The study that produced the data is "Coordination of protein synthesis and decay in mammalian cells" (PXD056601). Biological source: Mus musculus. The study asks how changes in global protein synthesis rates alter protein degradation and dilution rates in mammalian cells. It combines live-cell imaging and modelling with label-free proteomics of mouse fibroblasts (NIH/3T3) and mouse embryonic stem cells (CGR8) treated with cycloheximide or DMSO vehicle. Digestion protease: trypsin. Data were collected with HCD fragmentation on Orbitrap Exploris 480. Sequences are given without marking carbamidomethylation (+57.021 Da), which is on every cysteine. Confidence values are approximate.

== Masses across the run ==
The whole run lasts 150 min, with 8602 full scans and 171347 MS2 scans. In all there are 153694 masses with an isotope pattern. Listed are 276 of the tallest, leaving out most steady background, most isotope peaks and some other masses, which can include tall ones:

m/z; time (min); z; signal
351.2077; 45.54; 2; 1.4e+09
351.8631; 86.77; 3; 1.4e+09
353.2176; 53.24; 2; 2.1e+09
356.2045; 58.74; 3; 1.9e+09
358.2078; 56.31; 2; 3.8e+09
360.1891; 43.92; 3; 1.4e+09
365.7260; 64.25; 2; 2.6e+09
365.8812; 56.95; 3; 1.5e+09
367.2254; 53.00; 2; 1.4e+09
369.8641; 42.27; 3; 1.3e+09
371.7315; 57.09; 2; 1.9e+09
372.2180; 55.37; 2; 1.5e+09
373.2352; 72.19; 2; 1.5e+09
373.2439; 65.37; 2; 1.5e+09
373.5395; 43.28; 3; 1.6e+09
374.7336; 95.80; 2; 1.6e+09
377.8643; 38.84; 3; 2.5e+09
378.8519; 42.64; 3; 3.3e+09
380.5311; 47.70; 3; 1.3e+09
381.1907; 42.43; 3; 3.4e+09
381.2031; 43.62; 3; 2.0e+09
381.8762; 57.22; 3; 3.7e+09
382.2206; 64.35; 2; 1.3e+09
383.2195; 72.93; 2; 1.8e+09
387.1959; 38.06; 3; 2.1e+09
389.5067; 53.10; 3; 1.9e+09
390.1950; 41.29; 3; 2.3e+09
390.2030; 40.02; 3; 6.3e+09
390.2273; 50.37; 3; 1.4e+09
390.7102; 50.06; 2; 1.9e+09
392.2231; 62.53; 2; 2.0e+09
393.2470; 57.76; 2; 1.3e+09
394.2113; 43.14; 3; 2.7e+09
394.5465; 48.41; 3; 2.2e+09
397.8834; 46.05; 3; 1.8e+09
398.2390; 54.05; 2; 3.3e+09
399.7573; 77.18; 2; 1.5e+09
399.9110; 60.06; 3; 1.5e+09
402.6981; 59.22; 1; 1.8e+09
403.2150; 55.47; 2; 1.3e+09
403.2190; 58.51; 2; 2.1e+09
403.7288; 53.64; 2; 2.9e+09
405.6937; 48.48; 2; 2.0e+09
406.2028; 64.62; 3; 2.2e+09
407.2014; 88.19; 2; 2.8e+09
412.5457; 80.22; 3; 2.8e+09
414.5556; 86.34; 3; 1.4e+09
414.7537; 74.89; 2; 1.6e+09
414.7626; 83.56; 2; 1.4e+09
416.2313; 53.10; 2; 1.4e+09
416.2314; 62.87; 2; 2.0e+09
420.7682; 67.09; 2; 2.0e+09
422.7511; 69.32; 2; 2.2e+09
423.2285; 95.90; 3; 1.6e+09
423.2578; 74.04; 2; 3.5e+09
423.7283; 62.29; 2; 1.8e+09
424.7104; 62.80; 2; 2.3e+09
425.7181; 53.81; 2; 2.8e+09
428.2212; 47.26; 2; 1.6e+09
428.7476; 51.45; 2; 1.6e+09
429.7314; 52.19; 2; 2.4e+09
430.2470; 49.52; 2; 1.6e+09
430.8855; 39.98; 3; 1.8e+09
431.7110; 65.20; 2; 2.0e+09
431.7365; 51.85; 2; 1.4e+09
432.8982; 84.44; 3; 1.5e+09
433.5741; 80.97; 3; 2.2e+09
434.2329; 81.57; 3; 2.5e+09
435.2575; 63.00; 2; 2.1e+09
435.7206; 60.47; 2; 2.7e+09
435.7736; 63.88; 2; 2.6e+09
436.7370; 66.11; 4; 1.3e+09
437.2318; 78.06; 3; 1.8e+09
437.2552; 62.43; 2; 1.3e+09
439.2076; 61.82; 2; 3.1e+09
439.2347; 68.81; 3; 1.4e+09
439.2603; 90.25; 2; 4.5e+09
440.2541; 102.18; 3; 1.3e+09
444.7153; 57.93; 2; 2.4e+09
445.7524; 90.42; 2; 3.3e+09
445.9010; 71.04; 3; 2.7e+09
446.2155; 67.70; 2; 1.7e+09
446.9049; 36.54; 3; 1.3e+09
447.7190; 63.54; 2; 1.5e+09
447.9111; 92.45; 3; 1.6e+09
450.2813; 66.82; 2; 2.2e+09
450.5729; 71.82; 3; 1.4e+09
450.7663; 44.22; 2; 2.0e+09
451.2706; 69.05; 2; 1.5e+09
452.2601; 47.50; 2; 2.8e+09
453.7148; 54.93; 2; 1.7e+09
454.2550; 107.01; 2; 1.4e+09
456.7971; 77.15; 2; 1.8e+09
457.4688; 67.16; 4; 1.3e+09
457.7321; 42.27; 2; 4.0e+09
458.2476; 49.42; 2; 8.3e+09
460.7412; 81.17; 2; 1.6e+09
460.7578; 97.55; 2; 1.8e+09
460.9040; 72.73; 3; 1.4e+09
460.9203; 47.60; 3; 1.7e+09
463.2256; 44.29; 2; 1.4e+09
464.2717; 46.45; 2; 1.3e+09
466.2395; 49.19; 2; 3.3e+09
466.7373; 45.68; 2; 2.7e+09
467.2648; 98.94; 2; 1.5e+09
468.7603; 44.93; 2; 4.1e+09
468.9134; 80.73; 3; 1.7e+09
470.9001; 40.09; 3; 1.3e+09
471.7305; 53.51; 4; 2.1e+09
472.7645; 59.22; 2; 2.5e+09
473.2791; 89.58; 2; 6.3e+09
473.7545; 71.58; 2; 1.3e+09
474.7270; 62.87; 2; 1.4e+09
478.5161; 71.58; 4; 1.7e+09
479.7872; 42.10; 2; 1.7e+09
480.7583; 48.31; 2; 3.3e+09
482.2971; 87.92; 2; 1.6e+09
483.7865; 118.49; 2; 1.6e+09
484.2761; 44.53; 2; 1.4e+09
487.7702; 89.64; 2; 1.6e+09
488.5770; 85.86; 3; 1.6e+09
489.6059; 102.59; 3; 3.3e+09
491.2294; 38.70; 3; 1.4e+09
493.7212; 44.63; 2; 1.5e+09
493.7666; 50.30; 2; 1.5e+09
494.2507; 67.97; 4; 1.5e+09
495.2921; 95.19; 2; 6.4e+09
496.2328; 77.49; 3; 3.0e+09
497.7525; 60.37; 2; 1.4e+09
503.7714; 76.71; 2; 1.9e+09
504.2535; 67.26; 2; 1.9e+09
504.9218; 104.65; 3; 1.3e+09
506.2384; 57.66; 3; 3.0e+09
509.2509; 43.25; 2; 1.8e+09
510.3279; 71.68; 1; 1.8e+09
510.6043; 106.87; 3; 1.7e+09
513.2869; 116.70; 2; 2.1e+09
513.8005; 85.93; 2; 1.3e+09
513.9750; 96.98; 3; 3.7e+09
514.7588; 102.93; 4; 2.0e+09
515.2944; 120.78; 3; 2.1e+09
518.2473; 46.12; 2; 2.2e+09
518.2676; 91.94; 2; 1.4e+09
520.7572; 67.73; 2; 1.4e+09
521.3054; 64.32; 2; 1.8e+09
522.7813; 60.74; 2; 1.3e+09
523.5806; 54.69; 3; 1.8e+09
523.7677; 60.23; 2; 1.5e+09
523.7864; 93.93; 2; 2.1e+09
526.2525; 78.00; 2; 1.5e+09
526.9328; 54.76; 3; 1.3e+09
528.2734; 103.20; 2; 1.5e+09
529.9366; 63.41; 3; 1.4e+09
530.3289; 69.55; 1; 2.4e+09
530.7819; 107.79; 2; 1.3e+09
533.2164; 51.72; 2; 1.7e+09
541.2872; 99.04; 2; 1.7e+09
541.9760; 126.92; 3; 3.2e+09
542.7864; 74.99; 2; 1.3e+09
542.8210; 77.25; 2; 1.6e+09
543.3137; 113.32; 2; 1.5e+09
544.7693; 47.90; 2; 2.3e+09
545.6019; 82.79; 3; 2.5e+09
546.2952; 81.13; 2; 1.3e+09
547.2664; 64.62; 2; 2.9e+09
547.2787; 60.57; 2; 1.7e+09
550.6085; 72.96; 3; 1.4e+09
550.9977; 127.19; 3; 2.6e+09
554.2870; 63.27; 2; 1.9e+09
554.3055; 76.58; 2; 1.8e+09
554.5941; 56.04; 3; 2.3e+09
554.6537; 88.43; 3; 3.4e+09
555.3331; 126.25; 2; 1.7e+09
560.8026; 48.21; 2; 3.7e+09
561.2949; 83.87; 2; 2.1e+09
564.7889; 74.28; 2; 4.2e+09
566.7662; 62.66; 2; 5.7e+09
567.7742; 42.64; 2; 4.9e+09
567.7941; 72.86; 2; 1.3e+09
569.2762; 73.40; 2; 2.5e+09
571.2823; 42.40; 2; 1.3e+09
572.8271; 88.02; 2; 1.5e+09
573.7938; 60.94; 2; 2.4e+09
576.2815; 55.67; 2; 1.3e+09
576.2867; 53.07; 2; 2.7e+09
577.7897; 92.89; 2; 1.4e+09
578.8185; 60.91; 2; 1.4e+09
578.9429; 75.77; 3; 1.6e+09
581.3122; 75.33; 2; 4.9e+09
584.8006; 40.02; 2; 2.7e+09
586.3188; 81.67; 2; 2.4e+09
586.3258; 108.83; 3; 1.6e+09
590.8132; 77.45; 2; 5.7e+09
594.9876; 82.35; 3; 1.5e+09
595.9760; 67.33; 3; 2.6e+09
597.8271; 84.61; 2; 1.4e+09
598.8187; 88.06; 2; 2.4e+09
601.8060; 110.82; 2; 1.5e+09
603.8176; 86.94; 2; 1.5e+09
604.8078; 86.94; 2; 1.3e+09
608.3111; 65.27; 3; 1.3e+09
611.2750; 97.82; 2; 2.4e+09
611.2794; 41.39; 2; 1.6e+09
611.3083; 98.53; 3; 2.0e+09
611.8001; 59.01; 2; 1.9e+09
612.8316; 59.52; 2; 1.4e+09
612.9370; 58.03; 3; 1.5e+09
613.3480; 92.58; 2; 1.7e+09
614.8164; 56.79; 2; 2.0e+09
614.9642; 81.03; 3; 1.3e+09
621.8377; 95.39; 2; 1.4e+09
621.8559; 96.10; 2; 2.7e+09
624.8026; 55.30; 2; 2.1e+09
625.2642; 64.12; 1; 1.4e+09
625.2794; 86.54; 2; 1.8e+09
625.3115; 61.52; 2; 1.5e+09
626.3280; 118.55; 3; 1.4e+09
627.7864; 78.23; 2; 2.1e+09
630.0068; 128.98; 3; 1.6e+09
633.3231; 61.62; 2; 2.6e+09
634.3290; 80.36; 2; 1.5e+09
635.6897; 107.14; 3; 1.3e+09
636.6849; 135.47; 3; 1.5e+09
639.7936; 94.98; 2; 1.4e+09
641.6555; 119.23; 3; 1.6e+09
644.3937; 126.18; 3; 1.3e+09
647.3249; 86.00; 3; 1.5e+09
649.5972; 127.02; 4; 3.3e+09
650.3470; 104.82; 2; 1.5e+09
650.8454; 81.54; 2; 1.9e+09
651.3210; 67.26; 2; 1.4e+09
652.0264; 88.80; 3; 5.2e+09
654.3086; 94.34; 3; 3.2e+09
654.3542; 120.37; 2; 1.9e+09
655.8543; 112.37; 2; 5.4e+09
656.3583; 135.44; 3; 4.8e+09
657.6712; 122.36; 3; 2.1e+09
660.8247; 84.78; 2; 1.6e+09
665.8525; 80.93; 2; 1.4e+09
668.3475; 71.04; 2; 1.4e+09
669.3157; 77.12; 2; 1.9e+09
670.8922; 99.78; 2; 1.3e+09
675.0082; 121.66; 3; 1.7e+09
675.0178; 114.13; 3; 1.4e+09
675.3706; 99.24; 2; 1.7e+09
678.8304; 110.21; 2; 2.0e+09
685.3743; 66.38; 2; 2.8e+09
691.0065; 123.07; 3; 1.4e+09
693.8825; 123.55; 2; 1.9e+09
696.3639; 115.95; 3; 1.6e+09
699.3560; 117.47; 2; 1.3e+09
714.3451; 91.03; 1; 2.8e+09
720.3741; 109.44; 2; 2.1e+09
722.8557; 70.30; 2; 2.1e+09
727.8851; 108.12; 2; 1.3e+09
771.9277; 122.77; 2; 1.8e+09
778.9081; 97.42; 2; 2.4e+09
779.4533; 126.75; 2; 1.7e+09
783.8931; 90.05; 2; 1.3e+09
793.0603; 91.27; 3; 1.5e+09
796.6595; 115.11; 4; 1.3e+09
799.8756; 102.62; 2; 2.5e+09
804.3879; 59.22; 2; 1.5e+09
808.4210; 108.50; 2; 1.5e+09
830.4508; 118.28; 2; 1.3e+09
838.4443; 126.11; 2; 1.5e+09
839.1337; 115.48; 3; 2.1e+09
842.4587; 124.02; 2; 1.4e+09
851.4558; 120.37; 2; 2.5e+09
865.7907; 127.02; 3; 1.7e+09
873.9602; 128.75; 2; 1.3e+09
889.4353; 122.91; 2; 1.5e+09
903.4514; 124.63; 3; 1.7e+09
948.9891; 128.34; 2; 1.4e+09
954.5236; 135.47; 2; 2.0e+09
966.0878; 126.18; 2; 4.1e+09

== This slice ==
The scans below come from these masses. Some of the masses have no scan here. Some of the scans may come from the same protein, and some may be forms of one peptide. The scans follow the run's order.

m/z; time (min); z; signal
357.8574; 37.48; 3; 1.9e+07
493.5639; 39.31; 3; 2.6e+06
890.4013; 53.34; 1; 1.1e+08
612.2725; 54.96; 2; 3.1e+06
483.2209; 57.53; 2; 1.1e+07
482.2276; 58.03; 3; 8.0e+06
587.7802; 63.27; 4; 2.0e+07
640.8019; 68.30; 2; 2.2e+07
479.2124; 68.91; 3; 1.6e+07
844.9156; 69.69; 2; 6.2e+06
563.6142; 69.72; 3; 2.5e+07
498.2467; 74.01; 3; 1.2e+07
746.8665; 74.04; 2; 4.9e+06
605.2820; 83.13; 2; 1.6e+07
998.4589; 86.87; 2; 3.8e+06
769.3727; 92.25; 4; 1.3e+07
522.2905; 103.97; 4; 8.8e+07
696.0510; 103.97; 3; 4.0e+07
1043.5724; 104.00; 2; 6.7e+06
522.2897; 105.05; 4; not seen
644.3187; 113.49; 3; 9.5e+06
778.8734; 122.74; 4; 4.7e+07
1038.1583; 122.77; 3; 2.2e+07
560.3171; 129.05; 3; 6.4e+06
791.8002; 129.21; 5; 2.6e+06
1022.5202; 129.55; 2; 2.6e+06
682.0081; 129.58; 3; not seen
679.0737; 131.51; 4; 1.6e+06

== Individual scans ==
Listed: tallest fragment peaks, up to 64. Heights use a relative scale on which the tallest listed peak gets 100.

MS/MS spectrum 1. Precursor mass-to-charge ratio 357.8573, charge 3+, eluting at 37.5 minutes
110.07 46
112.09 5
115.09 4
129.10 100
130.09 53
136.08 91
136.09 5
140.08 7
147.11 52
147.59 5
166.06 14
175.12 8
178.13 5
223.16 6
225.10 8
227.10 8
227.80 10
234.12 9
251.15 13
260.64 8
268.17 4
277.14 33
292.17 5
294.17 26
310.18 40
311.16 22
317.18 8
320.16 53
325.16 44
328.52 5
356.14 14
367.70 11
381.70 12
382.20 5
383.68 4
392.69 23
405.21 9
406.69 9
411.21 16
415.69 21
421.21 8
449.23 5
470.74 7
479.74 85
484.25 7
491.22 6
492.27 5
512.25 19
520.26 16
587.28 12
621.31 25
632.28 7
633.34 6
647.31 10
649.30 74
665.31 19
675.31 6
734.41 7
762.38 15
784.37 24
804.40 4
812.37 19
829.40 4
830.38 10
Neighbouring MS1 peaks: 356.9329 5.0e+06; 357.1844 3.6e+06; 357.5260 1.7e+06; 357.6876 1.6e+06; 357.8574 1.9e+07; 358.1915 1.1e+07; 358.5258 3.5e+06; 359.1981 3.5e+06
Best candidate: unknown

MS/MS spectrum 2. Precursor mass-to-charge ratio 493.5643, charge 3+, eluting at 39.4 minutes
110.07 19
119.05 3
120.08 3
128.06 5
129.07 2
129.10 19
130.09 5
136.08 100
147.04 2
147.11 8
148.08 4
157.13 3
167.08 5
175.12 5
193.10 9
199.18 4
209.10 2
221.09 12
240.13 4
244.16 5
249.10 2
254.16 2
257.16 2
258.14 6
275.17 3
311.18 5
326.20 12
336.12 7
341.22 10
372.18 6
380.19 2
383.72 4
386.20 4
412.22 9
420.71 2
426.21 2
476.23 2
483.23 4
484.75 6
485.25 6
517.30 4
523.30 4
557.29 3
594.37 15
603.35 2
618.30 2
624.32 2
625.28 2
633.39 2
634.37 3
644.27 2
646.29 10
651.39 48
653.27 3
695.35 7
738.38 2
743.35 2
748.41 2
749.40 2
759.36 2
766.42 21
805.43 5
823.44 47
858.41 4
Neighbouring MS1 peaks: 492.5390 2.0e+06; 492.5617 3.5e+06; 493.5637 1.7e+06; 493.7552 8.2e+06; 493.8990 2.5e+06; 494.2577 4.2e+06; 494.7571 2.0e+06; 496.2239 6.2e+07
Best candidate: QMEKDNSELEQK (0.90)
Peak identities:
129.10 y1-H2O
130.09 y1-NH3
147.11 y1
257.16 y2-H2O
258.14 y2-NH3
275.17 y2
386.20 y3-H2O
517.30 y4
Probable co-eluting peptide: YGDGPRPPK (2+), giving b2 221.09, y2 244.16, b3 336.12, y3 341.22, y5 594.37, b6 646.29, y6 651.39, b7 743.35, y7 766.42, y8 823.44

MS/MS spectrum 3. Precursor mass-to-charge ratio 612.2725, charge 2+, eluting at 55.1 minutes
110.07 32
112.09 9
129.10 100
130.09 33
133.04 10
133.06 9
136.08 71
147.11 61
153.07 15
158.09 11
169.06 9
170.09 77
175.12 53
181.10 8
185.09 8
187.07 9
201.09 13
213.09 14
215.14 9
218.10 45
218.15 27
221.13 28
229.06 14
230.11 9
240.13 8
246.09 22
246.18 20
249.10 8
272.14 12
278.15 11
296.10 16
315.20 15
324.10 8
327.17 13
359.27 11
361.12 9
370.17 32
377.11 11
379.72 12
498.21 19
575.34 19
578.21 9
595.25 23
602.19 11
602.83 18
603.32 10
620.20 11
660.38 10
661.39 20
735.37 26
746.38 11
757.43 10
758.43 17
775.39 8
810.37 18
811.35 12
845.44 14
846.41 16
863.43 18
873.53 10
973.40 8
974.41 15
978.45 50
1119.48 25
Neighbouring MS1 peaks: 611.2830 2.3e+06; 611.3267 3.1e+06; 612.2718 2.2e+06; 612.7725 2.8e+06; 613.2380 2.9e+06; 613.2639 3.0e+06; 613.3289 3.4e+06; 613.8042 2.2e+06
Best candidate: NMDQCSEIVK (0.99)
Peak identities:
129.10 y1-H2O
130.09 y1-NH3
133.04 immonium C(cam)
147.11 y1
218.10 a2
229.06 b2-NH3
246.09 b2
246.18 y2
359.27 y3
361.12 b3
377.11 CSE internal
575.34 y5
735.37 y6
846.41 y7-NH3
863.43 y7
978.45 y8

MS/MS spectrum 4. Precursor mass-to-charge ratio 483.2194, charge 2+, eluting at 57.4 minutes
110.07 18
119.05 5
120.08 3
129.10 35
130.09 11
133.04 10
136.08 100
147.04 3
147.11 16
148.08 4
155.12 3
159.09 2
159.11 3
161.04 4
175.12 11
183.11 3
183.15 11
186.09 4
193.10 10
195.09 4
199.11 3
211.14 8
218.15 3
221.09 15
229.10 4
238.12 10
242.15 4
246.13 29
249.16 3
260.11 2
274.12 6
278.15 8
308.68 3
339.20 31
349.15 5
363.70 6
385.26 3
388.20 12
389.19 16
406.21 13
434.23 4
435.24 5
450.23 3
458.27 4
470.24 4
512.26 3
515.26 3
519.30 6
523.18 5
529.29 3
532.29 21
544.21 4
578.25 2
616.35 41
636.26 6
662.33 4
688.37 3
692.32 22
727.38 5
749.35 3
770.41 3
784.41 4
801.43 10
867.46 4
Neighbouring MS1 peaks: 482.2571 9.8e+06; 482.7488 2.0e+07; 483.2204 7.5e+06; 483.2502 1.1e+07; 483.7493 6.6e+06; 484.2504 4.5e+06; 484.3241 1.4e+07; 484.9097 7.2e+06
Best candidate: CICPPYR (0.95)
Peak identities:
133.04 a1
136.08 immonium Y
175.12 y1
246.13 a2
274.12 b2
435.24 y3
515.26 y4-NH3
532.29 y4
692.32 y5

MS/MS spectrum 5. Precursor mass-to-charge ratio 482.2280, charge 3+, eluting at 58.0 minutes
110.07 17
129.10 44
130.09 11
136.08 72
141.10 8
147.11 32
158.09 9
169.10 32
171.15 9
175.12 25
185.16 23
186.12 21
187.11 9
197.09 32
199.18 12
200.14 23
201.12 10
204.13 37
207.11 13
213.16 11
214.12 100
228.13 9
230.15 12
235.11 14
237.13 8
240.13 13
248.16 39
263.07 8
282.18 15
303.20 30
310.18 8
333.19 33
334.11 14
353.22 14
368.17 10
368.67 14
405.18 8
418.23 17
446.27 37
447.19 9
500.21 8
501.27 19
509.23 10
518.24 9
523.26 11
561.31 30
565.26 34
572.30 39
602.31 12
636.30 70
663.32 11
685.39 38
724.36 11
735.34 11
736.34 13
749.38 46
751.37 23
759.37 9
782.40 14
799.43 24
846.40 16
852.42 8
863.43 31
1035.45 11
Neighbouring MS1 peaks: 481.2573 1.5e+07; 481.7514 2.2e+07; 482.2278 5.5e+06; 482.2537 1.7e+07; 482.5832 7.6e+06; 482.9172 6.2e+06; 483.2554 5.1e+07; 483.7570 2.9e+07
Best candidate: KEYNADYDLSAR (0.80); or EKYNADYDLSAR (0.10)
Peak identities (top candidate):
136.08 immonium Y
158.09 y1-NH3
175.12 y1
230.15 a2
240.13 b2-H2O
333.19 y3
446.27 y4
724.36 y6
Probable co-eluting peptide: VNLAM(ox)DVGK (2+), giving y1 147.11, y2 204.13, b2 214.12, y3 303.20, y4 418.23, y5 565.26, y6 636.30, y7 749.38, b7 759.37, y8 863.43

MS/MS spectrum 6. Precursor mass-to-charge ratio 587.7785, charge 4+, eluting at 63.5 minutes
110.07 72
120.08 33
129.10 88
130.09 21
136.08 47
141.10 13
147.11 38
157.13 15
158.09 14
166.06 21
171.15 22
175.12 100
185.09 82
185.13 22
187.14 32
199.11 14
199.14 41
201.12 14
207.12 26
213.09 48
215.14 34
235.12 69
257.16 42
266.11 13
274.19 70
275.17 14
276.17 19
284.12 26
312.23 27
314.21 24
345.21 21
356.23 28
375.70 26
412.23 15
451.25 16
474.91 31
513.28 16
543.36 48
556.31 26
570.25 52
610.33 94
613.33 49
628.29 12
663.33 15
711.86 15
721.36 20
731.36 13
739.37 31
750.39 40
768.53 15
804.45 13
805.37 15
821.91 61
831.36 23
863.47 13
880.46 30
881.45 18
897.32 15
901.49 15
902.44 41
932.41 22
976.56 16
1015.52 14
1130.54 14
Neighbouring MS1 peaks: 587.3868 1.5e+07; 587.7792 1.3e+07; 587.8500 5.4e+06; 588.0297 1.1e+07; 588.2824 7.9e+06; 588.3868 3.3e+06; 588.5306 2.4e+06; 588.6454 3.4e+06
Best candidate: DPAGMPHPETGKDLYEPTHGAK (0.99)
Peak identities:
110.07 immonium H
129.10 y1-H2O
130.09 y1-NH3
136.08 immonium Y
147.11 y1
185.09 a2
201.12 y2-NH3
213.09 b2
257.16 y3-H2O
266.11 b3-H2O
275.17 y3
284.12 b3
412.23 y4
513.28 y5
610.33 y6
628.29 PETGKD internal
721.36 y7-H2O
739.37 y7
805.37 b15^2+
821.91 y15^2+
902.44 y8
1015.52 y9
1130.54 y10

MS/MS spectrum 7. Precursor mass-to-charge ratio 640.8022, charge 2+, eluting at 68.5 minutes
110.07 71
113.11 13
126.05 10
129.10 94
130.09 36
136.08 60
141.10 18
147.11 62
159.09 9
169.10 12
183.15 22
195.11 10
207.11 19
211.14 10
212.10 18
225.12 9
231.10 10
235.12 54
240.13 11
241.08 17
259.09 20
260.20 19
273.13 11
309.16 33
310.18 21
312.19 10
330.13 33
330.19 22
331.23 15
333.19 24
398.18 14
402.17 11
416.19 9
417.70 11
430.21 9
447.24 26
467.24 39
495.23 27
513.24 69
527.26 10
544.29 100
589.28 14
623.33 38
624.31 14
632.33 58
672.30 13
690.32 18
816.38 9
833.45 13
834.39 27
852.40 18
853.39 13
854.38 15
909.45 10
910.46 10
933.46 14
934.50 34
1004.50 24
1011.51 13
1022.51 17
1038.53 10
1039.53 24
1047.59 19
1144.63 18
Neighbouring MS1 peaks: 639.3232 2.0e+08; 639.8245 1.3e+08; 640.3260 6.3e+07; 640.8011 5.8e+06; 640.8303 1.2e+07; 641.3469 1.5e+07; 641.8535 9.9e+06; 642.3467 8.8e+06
Best candidate: EEIANYEDVAK (0.90)
Peak identities:
129.10 y1-H2O
130.09 y1-NH3
136.08 immonium Y
147.11 y1
231.10 a2
241.08 b2-H2O
259.09 b2
909.45 y8
1004.50 y9-H2O
1022.51 y9

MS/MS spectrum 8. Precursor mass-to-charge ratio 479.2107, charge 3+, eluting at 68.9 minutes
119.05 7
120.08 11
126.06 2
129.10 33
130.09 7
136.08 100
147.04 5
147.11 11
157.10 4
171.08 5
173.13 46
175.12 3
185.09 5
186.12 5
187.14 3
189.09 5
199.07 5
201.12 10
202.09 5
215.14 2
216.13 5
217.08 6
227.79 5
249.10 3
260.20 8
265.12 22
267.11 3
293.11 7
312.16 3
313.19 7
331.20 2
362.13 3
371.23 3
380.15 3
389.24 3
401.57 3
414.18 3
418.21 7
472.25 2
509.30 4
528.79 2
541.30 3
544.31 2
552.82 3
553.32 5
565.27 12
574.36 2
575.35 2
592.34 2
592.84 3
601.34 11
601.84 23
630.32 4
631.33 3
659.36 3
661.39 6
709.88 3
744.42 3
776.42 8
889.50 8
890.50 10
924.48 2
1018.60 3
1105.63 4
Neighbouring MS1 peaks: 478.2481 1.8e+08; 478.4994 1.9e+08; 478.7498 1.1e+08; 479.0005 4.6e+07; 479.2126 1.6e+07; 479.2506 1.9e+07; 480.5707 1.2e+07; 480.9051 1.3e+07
Best candidate: unassigned
Part of the spectrum fits: YESLTDPSKLDSGKELK (4+), giving y1 147.11, y2 260.20, b2 293.11, b3 380.15, y3 389.24, y5 574.36, y6 661.39, y7 776.42, y8 889.50

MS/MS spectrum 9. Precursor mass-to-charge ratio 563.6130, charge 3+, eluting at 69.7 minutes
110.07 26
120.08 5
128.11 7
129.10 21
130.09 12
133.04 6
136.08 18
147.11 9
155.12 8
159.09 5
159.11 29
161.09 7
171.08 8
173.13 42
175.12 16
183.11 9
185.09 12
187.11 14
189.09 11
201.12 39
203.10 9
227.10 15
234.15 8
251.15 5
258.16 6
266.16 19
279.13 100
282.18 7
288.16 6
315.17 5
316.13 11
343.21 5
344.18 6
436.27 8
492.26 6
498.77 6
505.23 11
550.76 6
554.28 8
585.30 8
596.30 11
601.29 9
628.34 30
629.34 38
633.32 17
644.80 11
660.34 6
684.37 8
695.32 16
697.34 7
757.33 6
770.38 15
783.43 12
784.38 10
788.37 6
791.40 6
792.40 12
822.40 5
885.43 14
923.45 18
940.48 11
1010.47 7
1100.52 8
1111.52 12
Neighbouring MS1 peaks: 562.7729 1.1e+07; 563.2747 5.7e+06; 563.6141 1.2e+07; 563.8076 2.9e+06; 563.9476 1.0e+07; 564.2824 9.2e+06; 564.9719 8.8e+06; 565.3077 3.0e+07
Best candidate: SISLIDFYSGECVAK (0.90)
Peak identities:
120.08 immonium F
129.10 y1-H2O
130.09 y1-NH3
133.04 immonium C(cam)
136.08 immonium Y
147.11 y1
159.11 y3^2+
173.13 a2
183.11 b2-H2O
201.12 b2
288.16 b3
629.34 b6
644.80 y11^2+

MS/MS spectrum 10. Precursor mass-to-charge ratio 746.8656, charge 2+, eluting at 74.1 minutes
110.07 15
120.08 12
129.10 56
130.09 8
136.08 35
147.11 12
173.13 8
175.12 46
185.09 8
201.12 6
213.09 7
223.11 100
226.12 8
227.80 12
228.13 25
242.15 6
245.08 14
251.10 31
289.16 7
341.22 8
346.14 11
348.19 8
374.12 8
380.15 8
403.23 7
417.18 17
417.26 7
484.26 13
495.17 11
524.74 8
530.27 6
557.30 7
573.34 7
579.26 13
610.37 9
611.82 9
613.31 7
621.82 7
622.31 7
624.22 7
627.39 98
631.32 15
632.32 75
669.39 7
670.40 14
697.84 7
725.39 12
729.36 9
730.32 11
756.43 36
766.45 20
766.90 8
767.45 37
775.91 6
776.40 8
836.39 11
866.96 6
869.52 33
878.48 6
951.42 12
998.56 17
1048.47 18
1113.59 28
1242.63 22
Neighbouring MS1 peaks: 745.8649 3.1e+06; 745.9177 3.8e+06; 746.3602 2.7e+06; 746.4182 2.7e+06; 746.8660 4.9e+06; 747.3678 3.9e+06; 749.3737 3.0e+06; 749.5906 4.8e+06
Best candidate: SYEDELEPLKNR (0.99)
Peak identities:
136.08 immonium Y
175.12 y1
223.11 a2
245.08 ED internal
251.10 b2
289.16 y2
374.12 EDE internal
380.15 b3
417.26 y3
495.17 b4
557.30 y9^2+
610.37 y5-NH3
613.31 y10-NH3^2+
621.82 y10^2+
622.31 y10^2+ M+1
624.22 b5
627.39 y5
756.43 y6
869.52 y7
998.56 y8
1113.59 y9
1242.63 y10

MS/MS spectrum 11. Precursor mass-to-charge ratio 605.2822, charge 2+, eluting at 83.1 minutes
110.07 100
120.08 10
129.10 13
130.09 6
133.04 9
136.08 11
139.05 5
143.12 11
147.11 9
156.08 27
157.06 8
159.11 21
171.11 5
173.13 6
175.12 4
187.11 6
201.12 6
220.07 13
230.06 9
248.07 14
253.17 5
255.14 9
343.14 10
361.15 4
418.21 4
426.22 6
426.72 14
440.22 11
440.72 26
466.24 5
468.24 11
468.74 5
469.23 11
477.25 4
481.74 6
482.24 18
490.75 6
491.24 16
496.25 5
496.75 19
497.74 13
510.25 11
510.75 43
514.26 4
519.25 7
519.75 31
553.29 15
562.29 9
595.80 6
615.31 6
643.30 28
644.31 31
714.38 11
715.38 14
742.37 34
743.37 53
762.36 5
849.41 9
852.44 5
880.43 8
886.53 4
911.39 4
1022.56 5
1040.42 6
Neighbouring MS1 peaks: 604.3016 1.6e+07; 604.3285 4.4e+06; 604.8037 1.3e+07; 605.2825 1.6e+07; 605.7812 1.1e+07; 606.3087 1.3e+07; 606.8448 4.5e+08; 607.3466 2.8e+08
Best candidate: CSISSLGSYVH (0.99)
Peak identities:
110.07 immonium H
133.04 a1
136.08 immonium Y
156.08 y1
220.07 a2
230.06 b2-H2O
248.07 b2
255.14 y2
343.14 b3-H2O
361.15 b3
418.21 y3
849.41 y8

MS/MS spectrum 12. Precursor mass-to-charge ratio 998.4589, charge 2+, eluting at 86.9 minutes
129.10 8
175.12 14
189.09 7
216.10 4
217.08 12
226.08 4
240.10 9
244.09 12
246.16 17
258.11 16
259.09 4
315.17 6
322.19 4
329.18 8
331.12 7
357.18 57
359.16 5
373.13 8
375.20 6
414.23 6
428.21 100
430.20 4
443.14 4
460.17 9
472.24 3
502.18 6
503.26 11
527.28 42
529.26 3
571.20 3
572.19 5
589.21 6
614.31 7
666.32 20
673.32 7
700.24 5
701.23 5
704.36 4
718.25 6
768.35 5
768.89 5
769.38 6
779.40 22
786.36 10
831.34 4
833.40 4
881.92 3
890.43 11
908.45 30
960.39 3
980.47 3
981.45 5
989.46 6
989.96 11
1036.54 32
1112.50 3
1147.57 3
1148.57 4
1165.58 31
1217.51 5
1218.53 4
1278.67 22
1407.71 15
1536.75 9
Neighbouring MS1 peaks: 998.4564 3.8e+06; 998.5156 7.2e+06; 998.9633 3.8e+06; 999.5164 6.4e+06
Best candidate: SENEEELEKELYQEAR (0.99)
Peak identities:
175.12 y1
189.09 a2
216.10 EN-CO internal
217.08 b2
226.08 EN-H2O internal
240.10 QE-H2O internal
244.09 EN internal
246.16 y2
258.11 QE internal
331.12 b3
373.13 ENE internal
375.20 y3
443.14 b4-NH3
460.17 b4
502.18 ENEE internal
503.26 y4
571.20 b5-H2O
572.19 b5-NH3
589.21 b5
666.32 y5
700.24 b6-H2O
701.23 b6-NH3
704.36 y11^2+
718.25 b6
768.89 y12^2+
779.40 y6
831.34 b7
833.40 y13^2+
881.92 y14-NH3^2+
890.43 y14^2+
908.45 y7
989.46 prec-H2O^2+
989.96 prec-H2O^2+ M+1
1036.54 y8
1147.57 y9-H2O
1148.57 y9-H2O M+1
1165.58 y9
1217.51 b10
1278.67 y10
1407.71 y11
1536.75 y12

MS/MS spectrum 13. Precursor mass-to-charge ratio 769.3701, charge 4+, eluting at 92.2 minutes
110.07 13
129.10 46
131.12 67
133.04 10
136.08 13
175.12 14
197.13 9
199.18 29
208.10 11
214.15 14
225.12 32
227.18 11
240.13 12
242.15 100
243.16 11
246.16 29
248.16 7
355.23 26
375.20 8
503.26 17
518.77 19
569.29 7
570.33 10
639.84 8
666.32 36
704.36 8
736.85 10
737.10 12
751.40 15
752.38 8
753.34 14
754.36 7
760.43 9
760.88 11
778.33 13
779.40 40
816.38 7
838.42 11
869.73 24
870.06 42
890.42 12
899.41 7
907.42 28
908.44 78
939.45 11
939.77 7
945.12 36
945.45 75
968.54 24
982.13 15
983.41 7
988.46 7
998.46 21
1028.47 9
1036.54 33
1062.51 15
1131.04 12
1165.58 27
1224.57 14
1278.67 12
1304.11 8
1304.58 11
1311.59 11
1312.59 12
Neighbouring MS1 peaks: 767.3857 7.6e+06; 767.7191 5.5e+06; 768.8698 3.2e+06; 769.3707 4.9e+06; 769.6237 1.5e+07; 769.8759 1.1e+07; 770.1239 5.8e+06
Against scan 12, the neutral mass is about 1078.55 Da heavier. Shared peaks include scan 12's y5, y6, y7, y8, y9, y10, y11^2+ and y14^2+.
Best candidate: LQLLCGEHKSENEEELEKELYQEAR (0.99)
Peak identities:
110.07 immonium H
133.04 immonium C(cam)
136.08 immonium Y
175.12 y1
199.18 LL-CO internal
214.15 a2
225.12 b2-NH3
227.18 LL internal
242.15 b2
246.16 y2
355.23 b3
375.20 y3
503.26 y4
518.77 y8^2+
639.84 y10^2+
666.32 y5
704.36 y11^2+
754.36 y18^3+
779.40 y6
816.38 y20^3+
869.73 y21^3+
870.06 y21^3+ M+1
890.42 y14^2+
907.42 y22^3+
908.44 y7
945.12 y23^3+
945.45 y23^3+ M+1
998.46 y16^2+
1036.54 y8
1062.51 y17^2+
1131.04 y18^2+
1165.58 y9
1278.67 y10

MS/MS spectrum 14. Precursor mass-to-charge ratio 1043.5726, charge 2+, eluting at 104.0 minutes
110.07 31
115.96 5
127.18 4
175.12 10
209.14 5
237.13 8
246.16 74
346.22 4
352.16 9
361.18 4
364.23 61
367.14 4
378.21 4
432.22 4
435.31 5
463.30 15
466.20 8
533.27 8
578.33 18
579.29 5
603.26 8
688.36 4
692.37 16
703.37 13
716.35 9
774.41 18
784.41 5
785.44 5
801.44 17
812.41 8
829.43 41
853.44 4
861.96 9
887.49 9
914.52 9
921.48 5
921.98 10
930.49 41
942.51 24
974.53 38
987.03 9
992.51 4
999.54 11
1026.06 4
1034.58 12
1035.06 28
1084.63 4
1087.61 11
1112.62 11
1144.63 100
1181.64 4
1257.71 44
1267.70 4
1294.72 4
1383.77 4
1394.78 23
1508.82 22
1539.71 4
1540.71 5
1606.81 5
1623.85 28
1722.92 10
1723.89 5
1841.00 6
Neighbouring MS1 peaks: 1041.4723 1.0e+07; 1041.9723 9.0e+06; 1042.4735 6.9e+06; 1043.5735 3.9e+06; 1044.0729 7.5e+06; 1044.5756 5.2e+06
Best candidate: ILHVDNHIGISIAGLTADAR (0.99)
Peak identities:
110.07 immonium H
175.12 y1
209.14 HV-CO internal
237.13 HV internal
246.16 y2
346.22 b3-H2O
352.16 HVD internal
361.18 y3
364.23 b3
367.14 DNH internal
432.22 y4
435.31 a4
463.30 b4
466.20 HVDN internal
533.27 y5
578.33 b5
692.37 b6
703.37 y7
774.41 y8
801.44 a7
829.43 b7
853.44 y17-NH3^2+
861.96 y17^2+
887.49 y9
914.52 a8
921.48 y18-H2O^2+
921.98 y18-NH3^2+
930.49 y18^2+
942.51 b8
974.53 y10
987.03 y19^2+
999.54 b9
1035.06 prec-NH3^2+
1084.63 a10
1087.61 y11
1112.62 b10
1144.63 y12
1181.64 b11-H2O
1257.71 y13
1294.72 b12-H2O
1383.77 b13
1394.78 y14
1508.82 y15
1606.81 y16-NH3
1623.85 y16
1722.92 y17
1841.00 b18

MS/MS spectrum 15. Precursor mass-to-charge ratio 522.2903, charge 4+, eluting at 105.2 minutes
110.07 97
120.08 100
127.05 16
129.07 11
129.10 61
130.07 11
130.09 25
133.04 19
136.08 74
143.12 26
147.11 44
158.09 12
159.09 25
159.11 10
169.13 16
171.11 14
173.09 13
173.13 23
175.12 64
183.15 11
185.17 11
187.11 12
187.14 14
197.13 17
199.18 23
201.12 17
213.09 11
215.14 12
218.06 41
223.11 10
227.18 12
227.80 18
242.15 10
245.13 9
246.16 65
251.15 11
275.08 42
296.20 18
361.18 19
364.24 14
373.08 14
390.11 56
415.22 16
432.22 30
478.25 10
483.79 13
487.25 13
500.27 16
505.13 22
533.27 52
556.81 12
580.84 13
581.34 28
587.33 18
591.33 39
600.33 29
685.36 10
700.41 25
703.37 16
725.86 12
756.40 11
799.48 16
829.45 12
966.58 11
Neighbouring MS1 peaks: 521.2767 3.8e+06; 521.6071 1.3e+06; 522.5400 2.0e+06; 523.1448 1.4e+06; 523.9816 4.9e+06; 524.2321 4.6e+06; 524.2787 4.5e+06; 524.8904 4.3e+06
Same neutral mass as scan 14, at another charge. Shared peaks include that scan's b3, y1, y2, y3, y4, y5 and y7.
Best candidate: ILHVDNHIGISIAGLTADAR (0.99)
Peak identities:
110.07 immonium H
158.09 y1-NH3
175.12 y1
199.18 a2
227.18 b2
242.15 IAG internal
246.16 y2
361.18 y3
364.24 b3
415.22 b7^2+
432.22 y4
500.27 b9^2+
533.27 y5
556.81 b10^2+
591.33 b11-H2O^2+
600.33 b11^2+
685.36 y7-H2O
703.37 y7
756.40 y8-H2O

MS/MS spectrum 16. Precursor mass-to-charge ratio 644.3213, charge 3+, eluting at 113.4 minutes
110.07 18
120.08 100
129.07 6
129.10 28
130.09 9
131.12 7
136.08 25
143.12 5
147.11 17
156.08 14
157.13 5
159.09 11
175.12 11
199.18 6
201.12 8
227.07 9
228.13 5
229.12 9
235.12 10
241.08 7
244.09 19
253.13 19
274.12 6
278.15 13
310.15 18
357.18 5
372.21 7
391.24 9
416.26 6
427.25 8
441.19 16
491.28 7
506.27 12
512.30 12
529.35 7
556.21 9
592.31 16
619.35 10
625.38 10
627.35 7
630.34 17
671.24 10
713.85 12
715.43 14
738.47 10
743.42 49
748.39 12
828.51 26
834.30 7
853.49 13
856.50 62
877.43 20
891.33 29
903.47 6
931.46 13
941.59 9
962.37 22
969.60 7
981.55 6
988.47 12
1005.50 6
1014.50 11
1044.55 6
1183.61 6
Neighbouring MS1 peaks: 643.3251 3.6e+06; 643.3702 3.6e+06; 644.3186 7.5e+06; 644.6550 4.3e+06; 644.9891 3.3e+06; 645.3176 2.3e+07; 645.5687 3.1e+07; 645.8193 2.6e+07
Best candidate: RPYGVGLLIAGYDDMGPH (0.99)
Peak identities:
110.07 immonium H
136.08 immonium Y
156.08 y1
235.12 y2-H2O
253.13 y2
278.15 b5-H2O^2+
310.15 y3
372.21 b7^2+
441.19 y4
512.30 b10-NH3^2+
630.34 b6
671.24 y6
715.43 a7
743.42 b7
828.51 a8
856.50 b8
891.33 y8
962.37 y9

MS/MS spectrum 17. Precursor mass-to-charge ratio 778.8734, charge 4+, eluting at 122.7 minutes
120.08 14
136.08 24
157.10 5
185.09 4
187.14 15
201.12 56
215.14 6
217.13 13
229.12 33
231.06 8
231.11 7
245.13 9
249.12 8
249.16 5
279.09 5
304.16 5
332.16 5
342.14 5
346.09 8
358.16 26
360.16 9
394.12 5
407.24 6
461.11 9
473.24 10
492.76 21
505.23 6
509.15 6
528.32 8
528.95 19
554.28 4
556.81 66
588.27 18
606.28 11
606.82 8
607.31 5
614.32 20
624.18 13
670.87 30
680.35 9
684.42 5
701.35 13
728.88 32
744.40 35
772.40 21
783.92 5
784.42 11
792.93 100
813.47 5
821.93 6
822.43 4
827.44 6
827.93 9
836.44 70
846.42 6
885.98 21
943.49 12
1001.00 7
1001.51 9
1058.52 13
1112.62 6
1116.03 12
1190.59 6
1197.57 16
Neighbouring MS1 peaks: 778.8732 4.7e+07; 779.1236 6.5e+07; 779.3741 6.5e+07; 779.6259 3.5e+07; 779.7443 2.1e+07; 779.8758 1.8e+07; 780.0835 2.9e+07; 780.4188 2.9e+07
Best candidate: DLEFTIYDDDDVSPFLDGLEERPQRK (0.99)
Peak identities:
120.08 immonium F
136.08 immonium Y
157.10 SP-CO internal
185.09 SP internal
187.14 TI-CO internal
201.12 a2
215.14 TI internal
217.13 PF-CO internal
229.12 b2
231.06 DD internal
231.11 FT-H2O internal
245.13 PF internal
249.12 FT internal
332.16 SPF internal
346.09 DDD internal
358.16 b3
394.12 YDD internal
407.24 y6^2+
461.11 DDDD internal
473.24 PFLD internal
505.23 b4
509.15 YDDD internal
528.32 y4
528.95 y13^3+
556.81 y9^2+
588.27 b5-H2O
606.28 b5
614.32 y10^2+
670.87 y11^2+
684.42 y5
701.35 b6-H2O
744.40 y12^2+
783.92 y13-H2O^2+
784.42 y13-NH3^2+
792.93 y13^2+
813.47 y6
827.44 y14-H2O^2+
827.93 y14-NH3^2+
836.44 y14^2+
885.98 y15^2+
943.49 y16^2+
1001.00 y17^2+
1001.51 y17^2+ M+1
1058.52 y18^2+
1112.62 y9
1116.03 y19^2+
1197.57 y20^2+

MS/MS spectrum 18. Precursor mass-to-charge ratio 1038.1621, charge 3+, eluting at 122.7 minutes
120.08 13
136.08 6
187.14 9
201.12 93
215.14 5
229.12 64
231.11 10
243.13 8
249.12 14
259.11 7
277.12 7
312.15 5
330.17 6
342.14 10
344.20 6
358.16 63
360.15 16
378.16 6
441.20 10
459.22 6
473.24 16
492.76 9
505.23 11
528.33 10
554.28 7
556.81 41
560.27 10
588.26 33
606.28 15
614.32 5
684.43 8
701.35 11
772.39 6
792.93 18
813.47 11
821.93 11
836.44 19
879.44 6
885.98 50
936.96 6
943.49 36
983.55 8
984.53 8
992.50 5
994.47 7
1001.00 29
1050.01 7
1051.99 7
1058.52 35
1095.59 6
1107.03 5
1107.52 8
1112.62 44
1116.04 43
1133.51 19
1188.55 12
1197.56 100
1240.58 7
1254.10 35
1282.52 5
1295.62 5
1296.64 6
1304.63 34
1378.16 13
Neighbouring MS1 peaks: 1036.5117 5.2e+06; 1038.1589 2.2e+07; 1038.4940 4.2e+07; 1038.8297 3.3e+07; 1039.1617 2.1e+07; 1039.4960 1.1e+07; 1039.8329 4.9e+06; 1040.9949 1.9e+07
The same neutral mass as scan 17, at another charge and at about the same time. Shared peaks include that scan's y13^2+, y14^2+, y15^2+, y16^2+, y17^2+, y18^2+, y19^2+ and y20^2+.
Best candidate: DLEFTIYDDDDVSPFLDGLEERPQRK (0.99)
Peak identities:
120.08 immonium F
136.08 immonium Y
187.14 TI-CO internal
201.12 a2
215.14 TI internal
229.12 b2
231.11 FT-H2O internal
243.13 LE internal
249.12 FT internal
259.11 EF-H2O internal
277.12 EF internal
330.17 a3
358.16 b3
360.15 EFT-H2O internal
378.16 EFT internal
473.24 PFLD internal
505.23 b4
528.33 y4
556.81 y9^2+
588.26 b5-H2O
606.28 b5
614.32 y10^2+
684.43 y5
701.35 b6-H2O
792.93 y13^2+
813.47 y6
836.44 y14^2+
885.98 y15^2+
943.49 y16^2+
992.50 y17-NH3^2+
1001.00 y17^2+
1050.01 y18-NH3^2+
1058.52 y18^2+
1095.59 y9-NH3
1107.03 y19-H2O^2+
1107.52 y19-NH3^2+
1112.62 y9
1116.04 y19^2+
1188.55 y20-H2O^2+
1197.56 y20^2+
1254.10 y21^2+
1295.62 y22-H2O^2+
1304.63 y22^2+
1378.16 y23^2+

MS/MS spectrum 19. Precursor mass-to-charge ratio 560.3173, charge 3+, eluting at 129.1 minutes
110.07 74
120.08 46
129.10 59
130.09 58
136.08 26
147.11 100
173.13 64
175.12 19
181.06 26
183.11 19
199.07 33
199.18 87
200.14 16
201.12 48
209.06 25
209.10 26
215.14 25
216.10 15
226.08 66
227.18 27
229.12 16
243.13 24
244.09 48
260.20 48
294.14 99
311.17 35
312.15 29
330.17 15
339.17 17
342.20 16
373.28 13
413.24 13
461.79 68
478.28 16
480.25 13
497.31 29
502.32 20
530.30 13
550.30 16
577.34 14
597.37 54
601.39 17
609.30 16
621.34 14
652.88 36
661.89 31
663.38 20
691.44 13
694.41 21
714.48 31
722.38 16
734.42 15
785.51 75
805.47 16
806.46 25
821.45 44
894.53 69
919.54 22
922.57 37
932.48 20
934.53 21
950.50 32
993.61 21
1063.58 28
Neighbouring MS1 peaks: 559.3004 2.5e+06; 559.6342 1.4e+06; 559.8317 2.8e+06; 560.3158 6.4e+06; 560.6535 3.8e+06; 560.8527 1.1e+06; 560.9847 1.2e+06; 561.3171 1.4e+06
Best candidate: ENIESLAHALVEIIK (0.99)
Peak identities:
110.07 immonium H
129.10 y1-H2O
130.09 y1-NH3
147.11 y1
173.13 SL-CO internal
183.11 SL-H2O internal
199.18 II-CO internal
201.12 SL internal
209.10 AH internal
215.14 IE-CO internal
216.10 a2
226.08 b2-H2O
227.18 II internal
229.12 VE internal
243.13 IE internal
244.09 b2
260.20 y2
312.15 IES-H2O internal
330.17 IES internal
339.17 b3-H2O
342.20 LVE internal
373.28 y3
413.24 ALVE internal
461.79 y8^2+
497.31 y9^2+
502.32 y4
597.37 y11^2+
601.39 y5
652.88 y12-H2O^2+
661.89 y12^2+
714.48 y6
785.51 y7
922.57 y8
993.61 y9

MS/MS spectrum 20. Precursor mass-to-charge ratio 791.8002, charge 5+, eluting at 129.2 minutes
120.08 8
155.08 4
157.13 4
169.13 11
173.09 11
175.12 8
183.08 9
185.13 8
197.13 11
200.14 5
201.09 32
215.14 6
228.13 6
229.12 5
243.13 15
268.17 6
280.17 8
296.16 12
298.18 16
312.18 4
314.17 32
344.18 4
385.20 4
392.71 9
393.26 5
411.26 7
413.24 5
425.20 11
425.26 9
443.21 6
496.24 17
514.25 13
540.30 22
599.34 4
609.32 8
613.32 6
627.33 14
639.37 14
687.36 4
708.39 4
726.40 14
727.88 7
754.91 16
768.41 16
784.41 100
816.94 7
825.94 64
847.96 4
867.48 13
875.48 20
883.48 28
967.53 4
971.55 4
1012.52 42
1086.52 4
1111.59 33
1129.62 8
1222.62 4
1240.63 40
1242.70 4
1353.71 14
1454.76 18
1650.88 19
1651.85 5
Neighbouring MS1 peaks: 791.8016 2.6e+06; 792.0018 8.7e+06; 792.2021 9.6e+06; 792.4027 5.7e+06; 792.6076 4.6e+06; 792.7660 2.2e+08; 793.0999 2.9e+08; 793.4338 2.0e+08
Best candidate: EYLQCLHFDCLLDGGVINLSVPIVLTATHEDKER (0.60)
Peak identities:
120.08 immonium F
175.12 y1
754.91 y13^2+
847.96 y15^2+
1086.52 y9
Probable co-eluting peptide: EALEALVPVTIEVEVPFDLHR (3+), giving b2 201.09, y2 312.18, b3 314.17, y3 425.26, b5 514.25, b6 627.33, y5 687.36, b7 726.40, y6 784.41, y7 883.48, y8 1012.52, y9 1111.59, y10 1240.63, y11 1353.71, y12 1454.76, y14 1650.88

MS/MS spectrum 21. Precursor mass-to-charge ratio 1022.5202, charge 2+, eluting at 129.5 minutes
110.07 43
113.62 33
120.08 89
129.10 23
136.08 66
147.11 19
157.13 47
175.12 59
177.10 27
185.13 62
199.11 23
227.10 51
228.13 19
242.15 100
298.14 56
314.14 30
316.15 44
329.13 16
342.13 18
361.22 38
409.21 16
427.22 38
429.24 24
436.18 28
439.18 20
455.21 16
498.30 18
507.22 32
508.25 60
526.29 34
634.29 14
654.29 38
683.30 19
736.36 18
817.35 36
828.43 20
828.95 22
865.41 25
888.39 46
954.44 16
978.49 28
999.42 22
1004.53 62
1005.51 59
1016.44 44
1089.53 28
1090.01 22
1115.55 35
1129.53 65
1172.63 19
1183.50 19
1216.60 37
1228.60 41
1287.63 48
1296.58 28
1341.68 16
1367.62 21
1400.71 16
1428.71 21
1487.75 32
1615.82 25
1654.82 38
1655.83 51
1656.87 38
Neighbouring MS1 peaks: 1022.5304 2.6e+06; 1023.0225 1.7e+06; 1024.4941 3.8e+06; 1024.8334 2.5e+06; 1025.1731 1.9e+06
Best candidate: DSLIQSLATHLELDGFER (0.99)
Peak identities:
110.07 immonium H
120.08 immonium F
175.12 y1
298.14 b3-H2O
316.15 b3
429.24 b4
508.25 y4
736.36 y6
978.49 y8
1115.55 y9
1216.60 y10
1287.63 y11
1400.71 y12
1487.75 y13
1615.82 y14
Probable co-eluting peptide: GFPPEDLMPLATAYGHALEQYEGESWR (3+), giving y5 634.29, y9 1183.50, y10 1296.58, y11 1367.62

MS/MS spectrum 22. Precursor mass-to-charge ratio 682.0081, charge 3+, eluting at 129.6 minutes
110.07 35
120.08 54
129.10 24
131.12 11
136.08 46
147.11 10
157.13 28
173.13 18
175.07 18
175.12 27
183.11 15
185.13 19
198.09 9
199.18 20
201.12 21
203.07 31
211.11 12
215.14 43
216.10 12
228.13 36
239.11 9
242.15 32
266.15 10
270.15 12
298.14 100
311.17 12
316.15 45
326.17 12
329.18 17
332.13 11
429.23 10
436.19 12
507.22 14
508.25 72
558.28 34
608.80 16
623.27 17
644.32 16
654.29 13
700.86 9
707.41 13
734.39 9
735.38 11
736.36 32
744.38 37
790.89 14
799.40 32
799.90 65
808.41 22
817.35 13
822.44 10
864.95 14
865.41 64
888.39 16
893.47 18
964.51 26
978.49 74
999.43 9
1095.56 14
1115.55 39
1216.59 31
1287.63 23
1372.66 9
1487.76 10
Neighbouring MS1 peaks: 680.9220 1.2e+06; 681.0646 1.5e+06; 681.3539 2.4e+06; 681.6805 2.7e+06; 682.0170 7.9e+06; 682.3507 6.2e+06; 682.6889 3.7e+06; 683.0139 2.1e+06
The same neutral mass as scan 21, in a different charge state and at about the same time. Recurring here: that scan's y1, y4, y6, y8, y9, y10, y11 and y13.
Best candidate: DSLIQSLATHLELDGFER (0.90)
Peak identities:
110.07 immonium H
120.08 immonium F
157.13 LA-CO internal
173.13 SL-CO internal
175.07 a2
175.12 y1
183.11 SL-H2O internal
185.13 LA internal
198.09 QS-H2O internal
201.12 SL internal
203.07 b2
216.10 QS internal
239.11 TH internal
242.15 IQ internal
298.14 b3-H2O
311.17 IQS-H2O internal
316.15 b3
329.18 IQS internal
429.23 b4
508.25 y4
558.28 y9^2+
608.80 y10^2+
644.32 b6
700.86 y12^2+
735.38 y13-H2O^2+
736.36 y6
744.38 y13^2+
799.40 y14-H2O^2+
799.90 y14-NH3^2+
808.41 y14^2+
864.95 y15^2+
865.41 y7
978.49 y8
1115.55 y9
1216.59 y10
1287.63 y11
1487.76 y13
Probable co-eluting peptide: LNMEAINYMAADGDFKIK (3+), giving y1 147.11, b2 228.13, y6 707.41, y7 822.44, y8 893.47, y9 964.51, y10 1095.56, y12 1372.66

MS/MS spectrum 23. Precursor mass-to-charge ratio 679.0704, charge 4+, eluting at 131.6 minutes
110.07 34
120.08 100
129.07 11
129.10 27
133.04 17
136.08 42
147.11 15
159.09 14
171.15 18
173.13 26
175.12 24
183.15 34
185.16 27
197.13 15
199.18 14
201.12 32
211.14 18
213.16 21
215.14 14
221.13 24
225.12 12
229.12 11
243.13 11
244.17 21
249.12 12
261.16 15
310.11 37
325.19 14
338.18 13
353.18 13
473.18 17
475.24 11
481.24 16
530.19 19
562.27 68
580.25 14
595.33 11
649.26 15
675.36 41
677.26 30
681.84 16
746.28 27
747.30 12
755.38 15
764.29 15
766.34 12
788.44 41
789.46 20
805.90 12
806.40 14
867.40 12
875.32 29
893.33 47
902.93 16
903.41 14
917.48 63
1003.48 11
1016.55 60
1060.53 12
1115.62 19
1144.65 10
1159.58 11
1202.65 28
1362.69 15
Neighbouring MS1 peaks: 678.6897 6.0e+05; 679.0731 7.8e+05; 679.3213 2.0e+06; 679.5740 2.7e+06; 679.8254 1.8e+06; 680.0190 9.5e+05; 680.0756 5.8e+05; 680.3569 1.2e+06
Best candidate: DGHYGFSEPLTFCSVVELISHYR (0.99)
Peak identities:
110.07 immonium H
120.08 immonium F
133.04 immonium C(cam)
136.08 immonium Y
173.13 IS-CO internal
175.12 y1
183.15 PL-CO internal
197.13 LT-H2O internal
201.12 IS internal
211.14 PL internal
215.14 LT internal
221.13 TF-CO internal
225.12 EL-H2O internal
229.12 VE internal
243.13 EL internal
249.12 TF internal
310.11 b3
338.18 y2
473.18 b4
475.24 y3
530.19 b5
562.27 y4
675.36 y5
677.26 b6
681.84 y11^2+
746.28 b7-H2O
747.30 b13-H2O^2+
755.38 y12^2+
764.29 b7
788.44 y6
805.90 y13^2+
806.40 y13^2+ M+1
875.32 b8-H2O
893.33 b8
917.48 y7
1016.55 y8
1115.62 y9
1202.65 y10
1362.69 y11

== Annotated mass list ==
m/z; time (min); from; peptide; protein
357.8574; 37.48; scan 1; unassigned; -
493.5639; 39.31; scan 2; QMEKDNSELEQK; Rad50
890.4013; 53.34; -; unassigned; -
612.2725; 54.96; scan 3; NMDQCSEIVK; Rad50
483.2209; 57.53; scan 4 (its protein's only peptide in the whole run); CICPPYR; Tmem9 (rests on one peptide)
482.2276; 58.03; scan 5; KEYNADYDLSAR (uncertain); a variant or close relative of Mtx1, if the peptide is right
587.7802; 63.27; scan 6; DPAGMPHPETGKDLYEPTHGAK; Papss1
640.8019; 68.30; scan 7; EEIANYEDVAK; Cpq
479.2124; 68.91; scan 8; unassigned; -
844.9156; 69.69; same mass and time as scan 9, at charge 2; SISLIDFYSGECVAK; Wdr62
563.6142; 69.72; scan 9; SISLIDFYSGECVAK; Wdr62
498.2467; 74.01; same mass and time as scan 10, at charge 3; SYEDELEPLKNR; Rad50
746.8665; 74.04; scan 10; SYEDELEPLKNR; Rad50
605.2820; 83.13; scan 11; CSISSLGSYVH; Rad50
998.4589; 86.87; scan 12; SENEEELEKELYQEAR; Mtx1
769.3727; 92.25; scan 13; LQLLCGEHKSENEEELEKELYQEAR; Mtx1
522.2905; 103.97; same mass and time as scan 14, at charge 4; ILHVDNHIGISIAGLTADAR; Psma1
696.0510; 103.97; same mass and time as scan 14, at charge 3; ILHVDNHIGISIAGLTADAR; Psma1
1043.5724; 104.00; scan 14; ILHVDNHIGISIAGLTADAR; Psma1
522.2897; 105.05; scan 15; ILHVDNHIGISIAGLTADAR; Psma1
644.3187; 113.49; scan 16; RPYGVGLLIAGYDDMGPH; Psma1
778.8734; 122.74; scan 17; DLEFTIYDDDDVSPFLDGLEERPQRK; Psma1
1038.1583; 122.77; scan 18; DLEFTIYDDDDVSPFLDGLEERPQRK; Psma1
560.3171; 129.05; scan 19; ENIESLAHALVEIIK; Rad50
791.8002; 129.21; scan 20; EYLQCLHFDCLLDGGVINLSVPIVLTATHEDKER (uncertain); Papss1, if the peptide is right
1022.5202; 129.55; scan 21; DSLIQSLATHLELDGFER; Rad50
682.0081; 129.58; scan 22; DSLIQSLATHLELDGFER; Rad50
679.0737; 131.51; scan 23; DGHYGFSEPLTFCSVVELISHYR; Pik3r2

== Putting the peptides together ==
- Scans 2, 3, 10, 11, 19, 21 and 22: 6 peptides of DNA repair protein RAD50 (Rad50, P70388). These scans cover residues 243-254, 281-292, 368-385, 1240-1254 and 1292-1312 of its 1312 residues.
- Scans 12 and 13: 2 peptides of Metaxin-1 (Mtx1, P47802). These scans cover residues 151-175 of its 317 residues. Scan 5 may belong here too.
- Scans 14, 15, 16, 17 and 18: 3 peptides of Proteasome subunit alpha type-1 (Psma1, Q9R1P4). These scans cover residues 63-82, 126-143 and 218-243 of its 263 residues.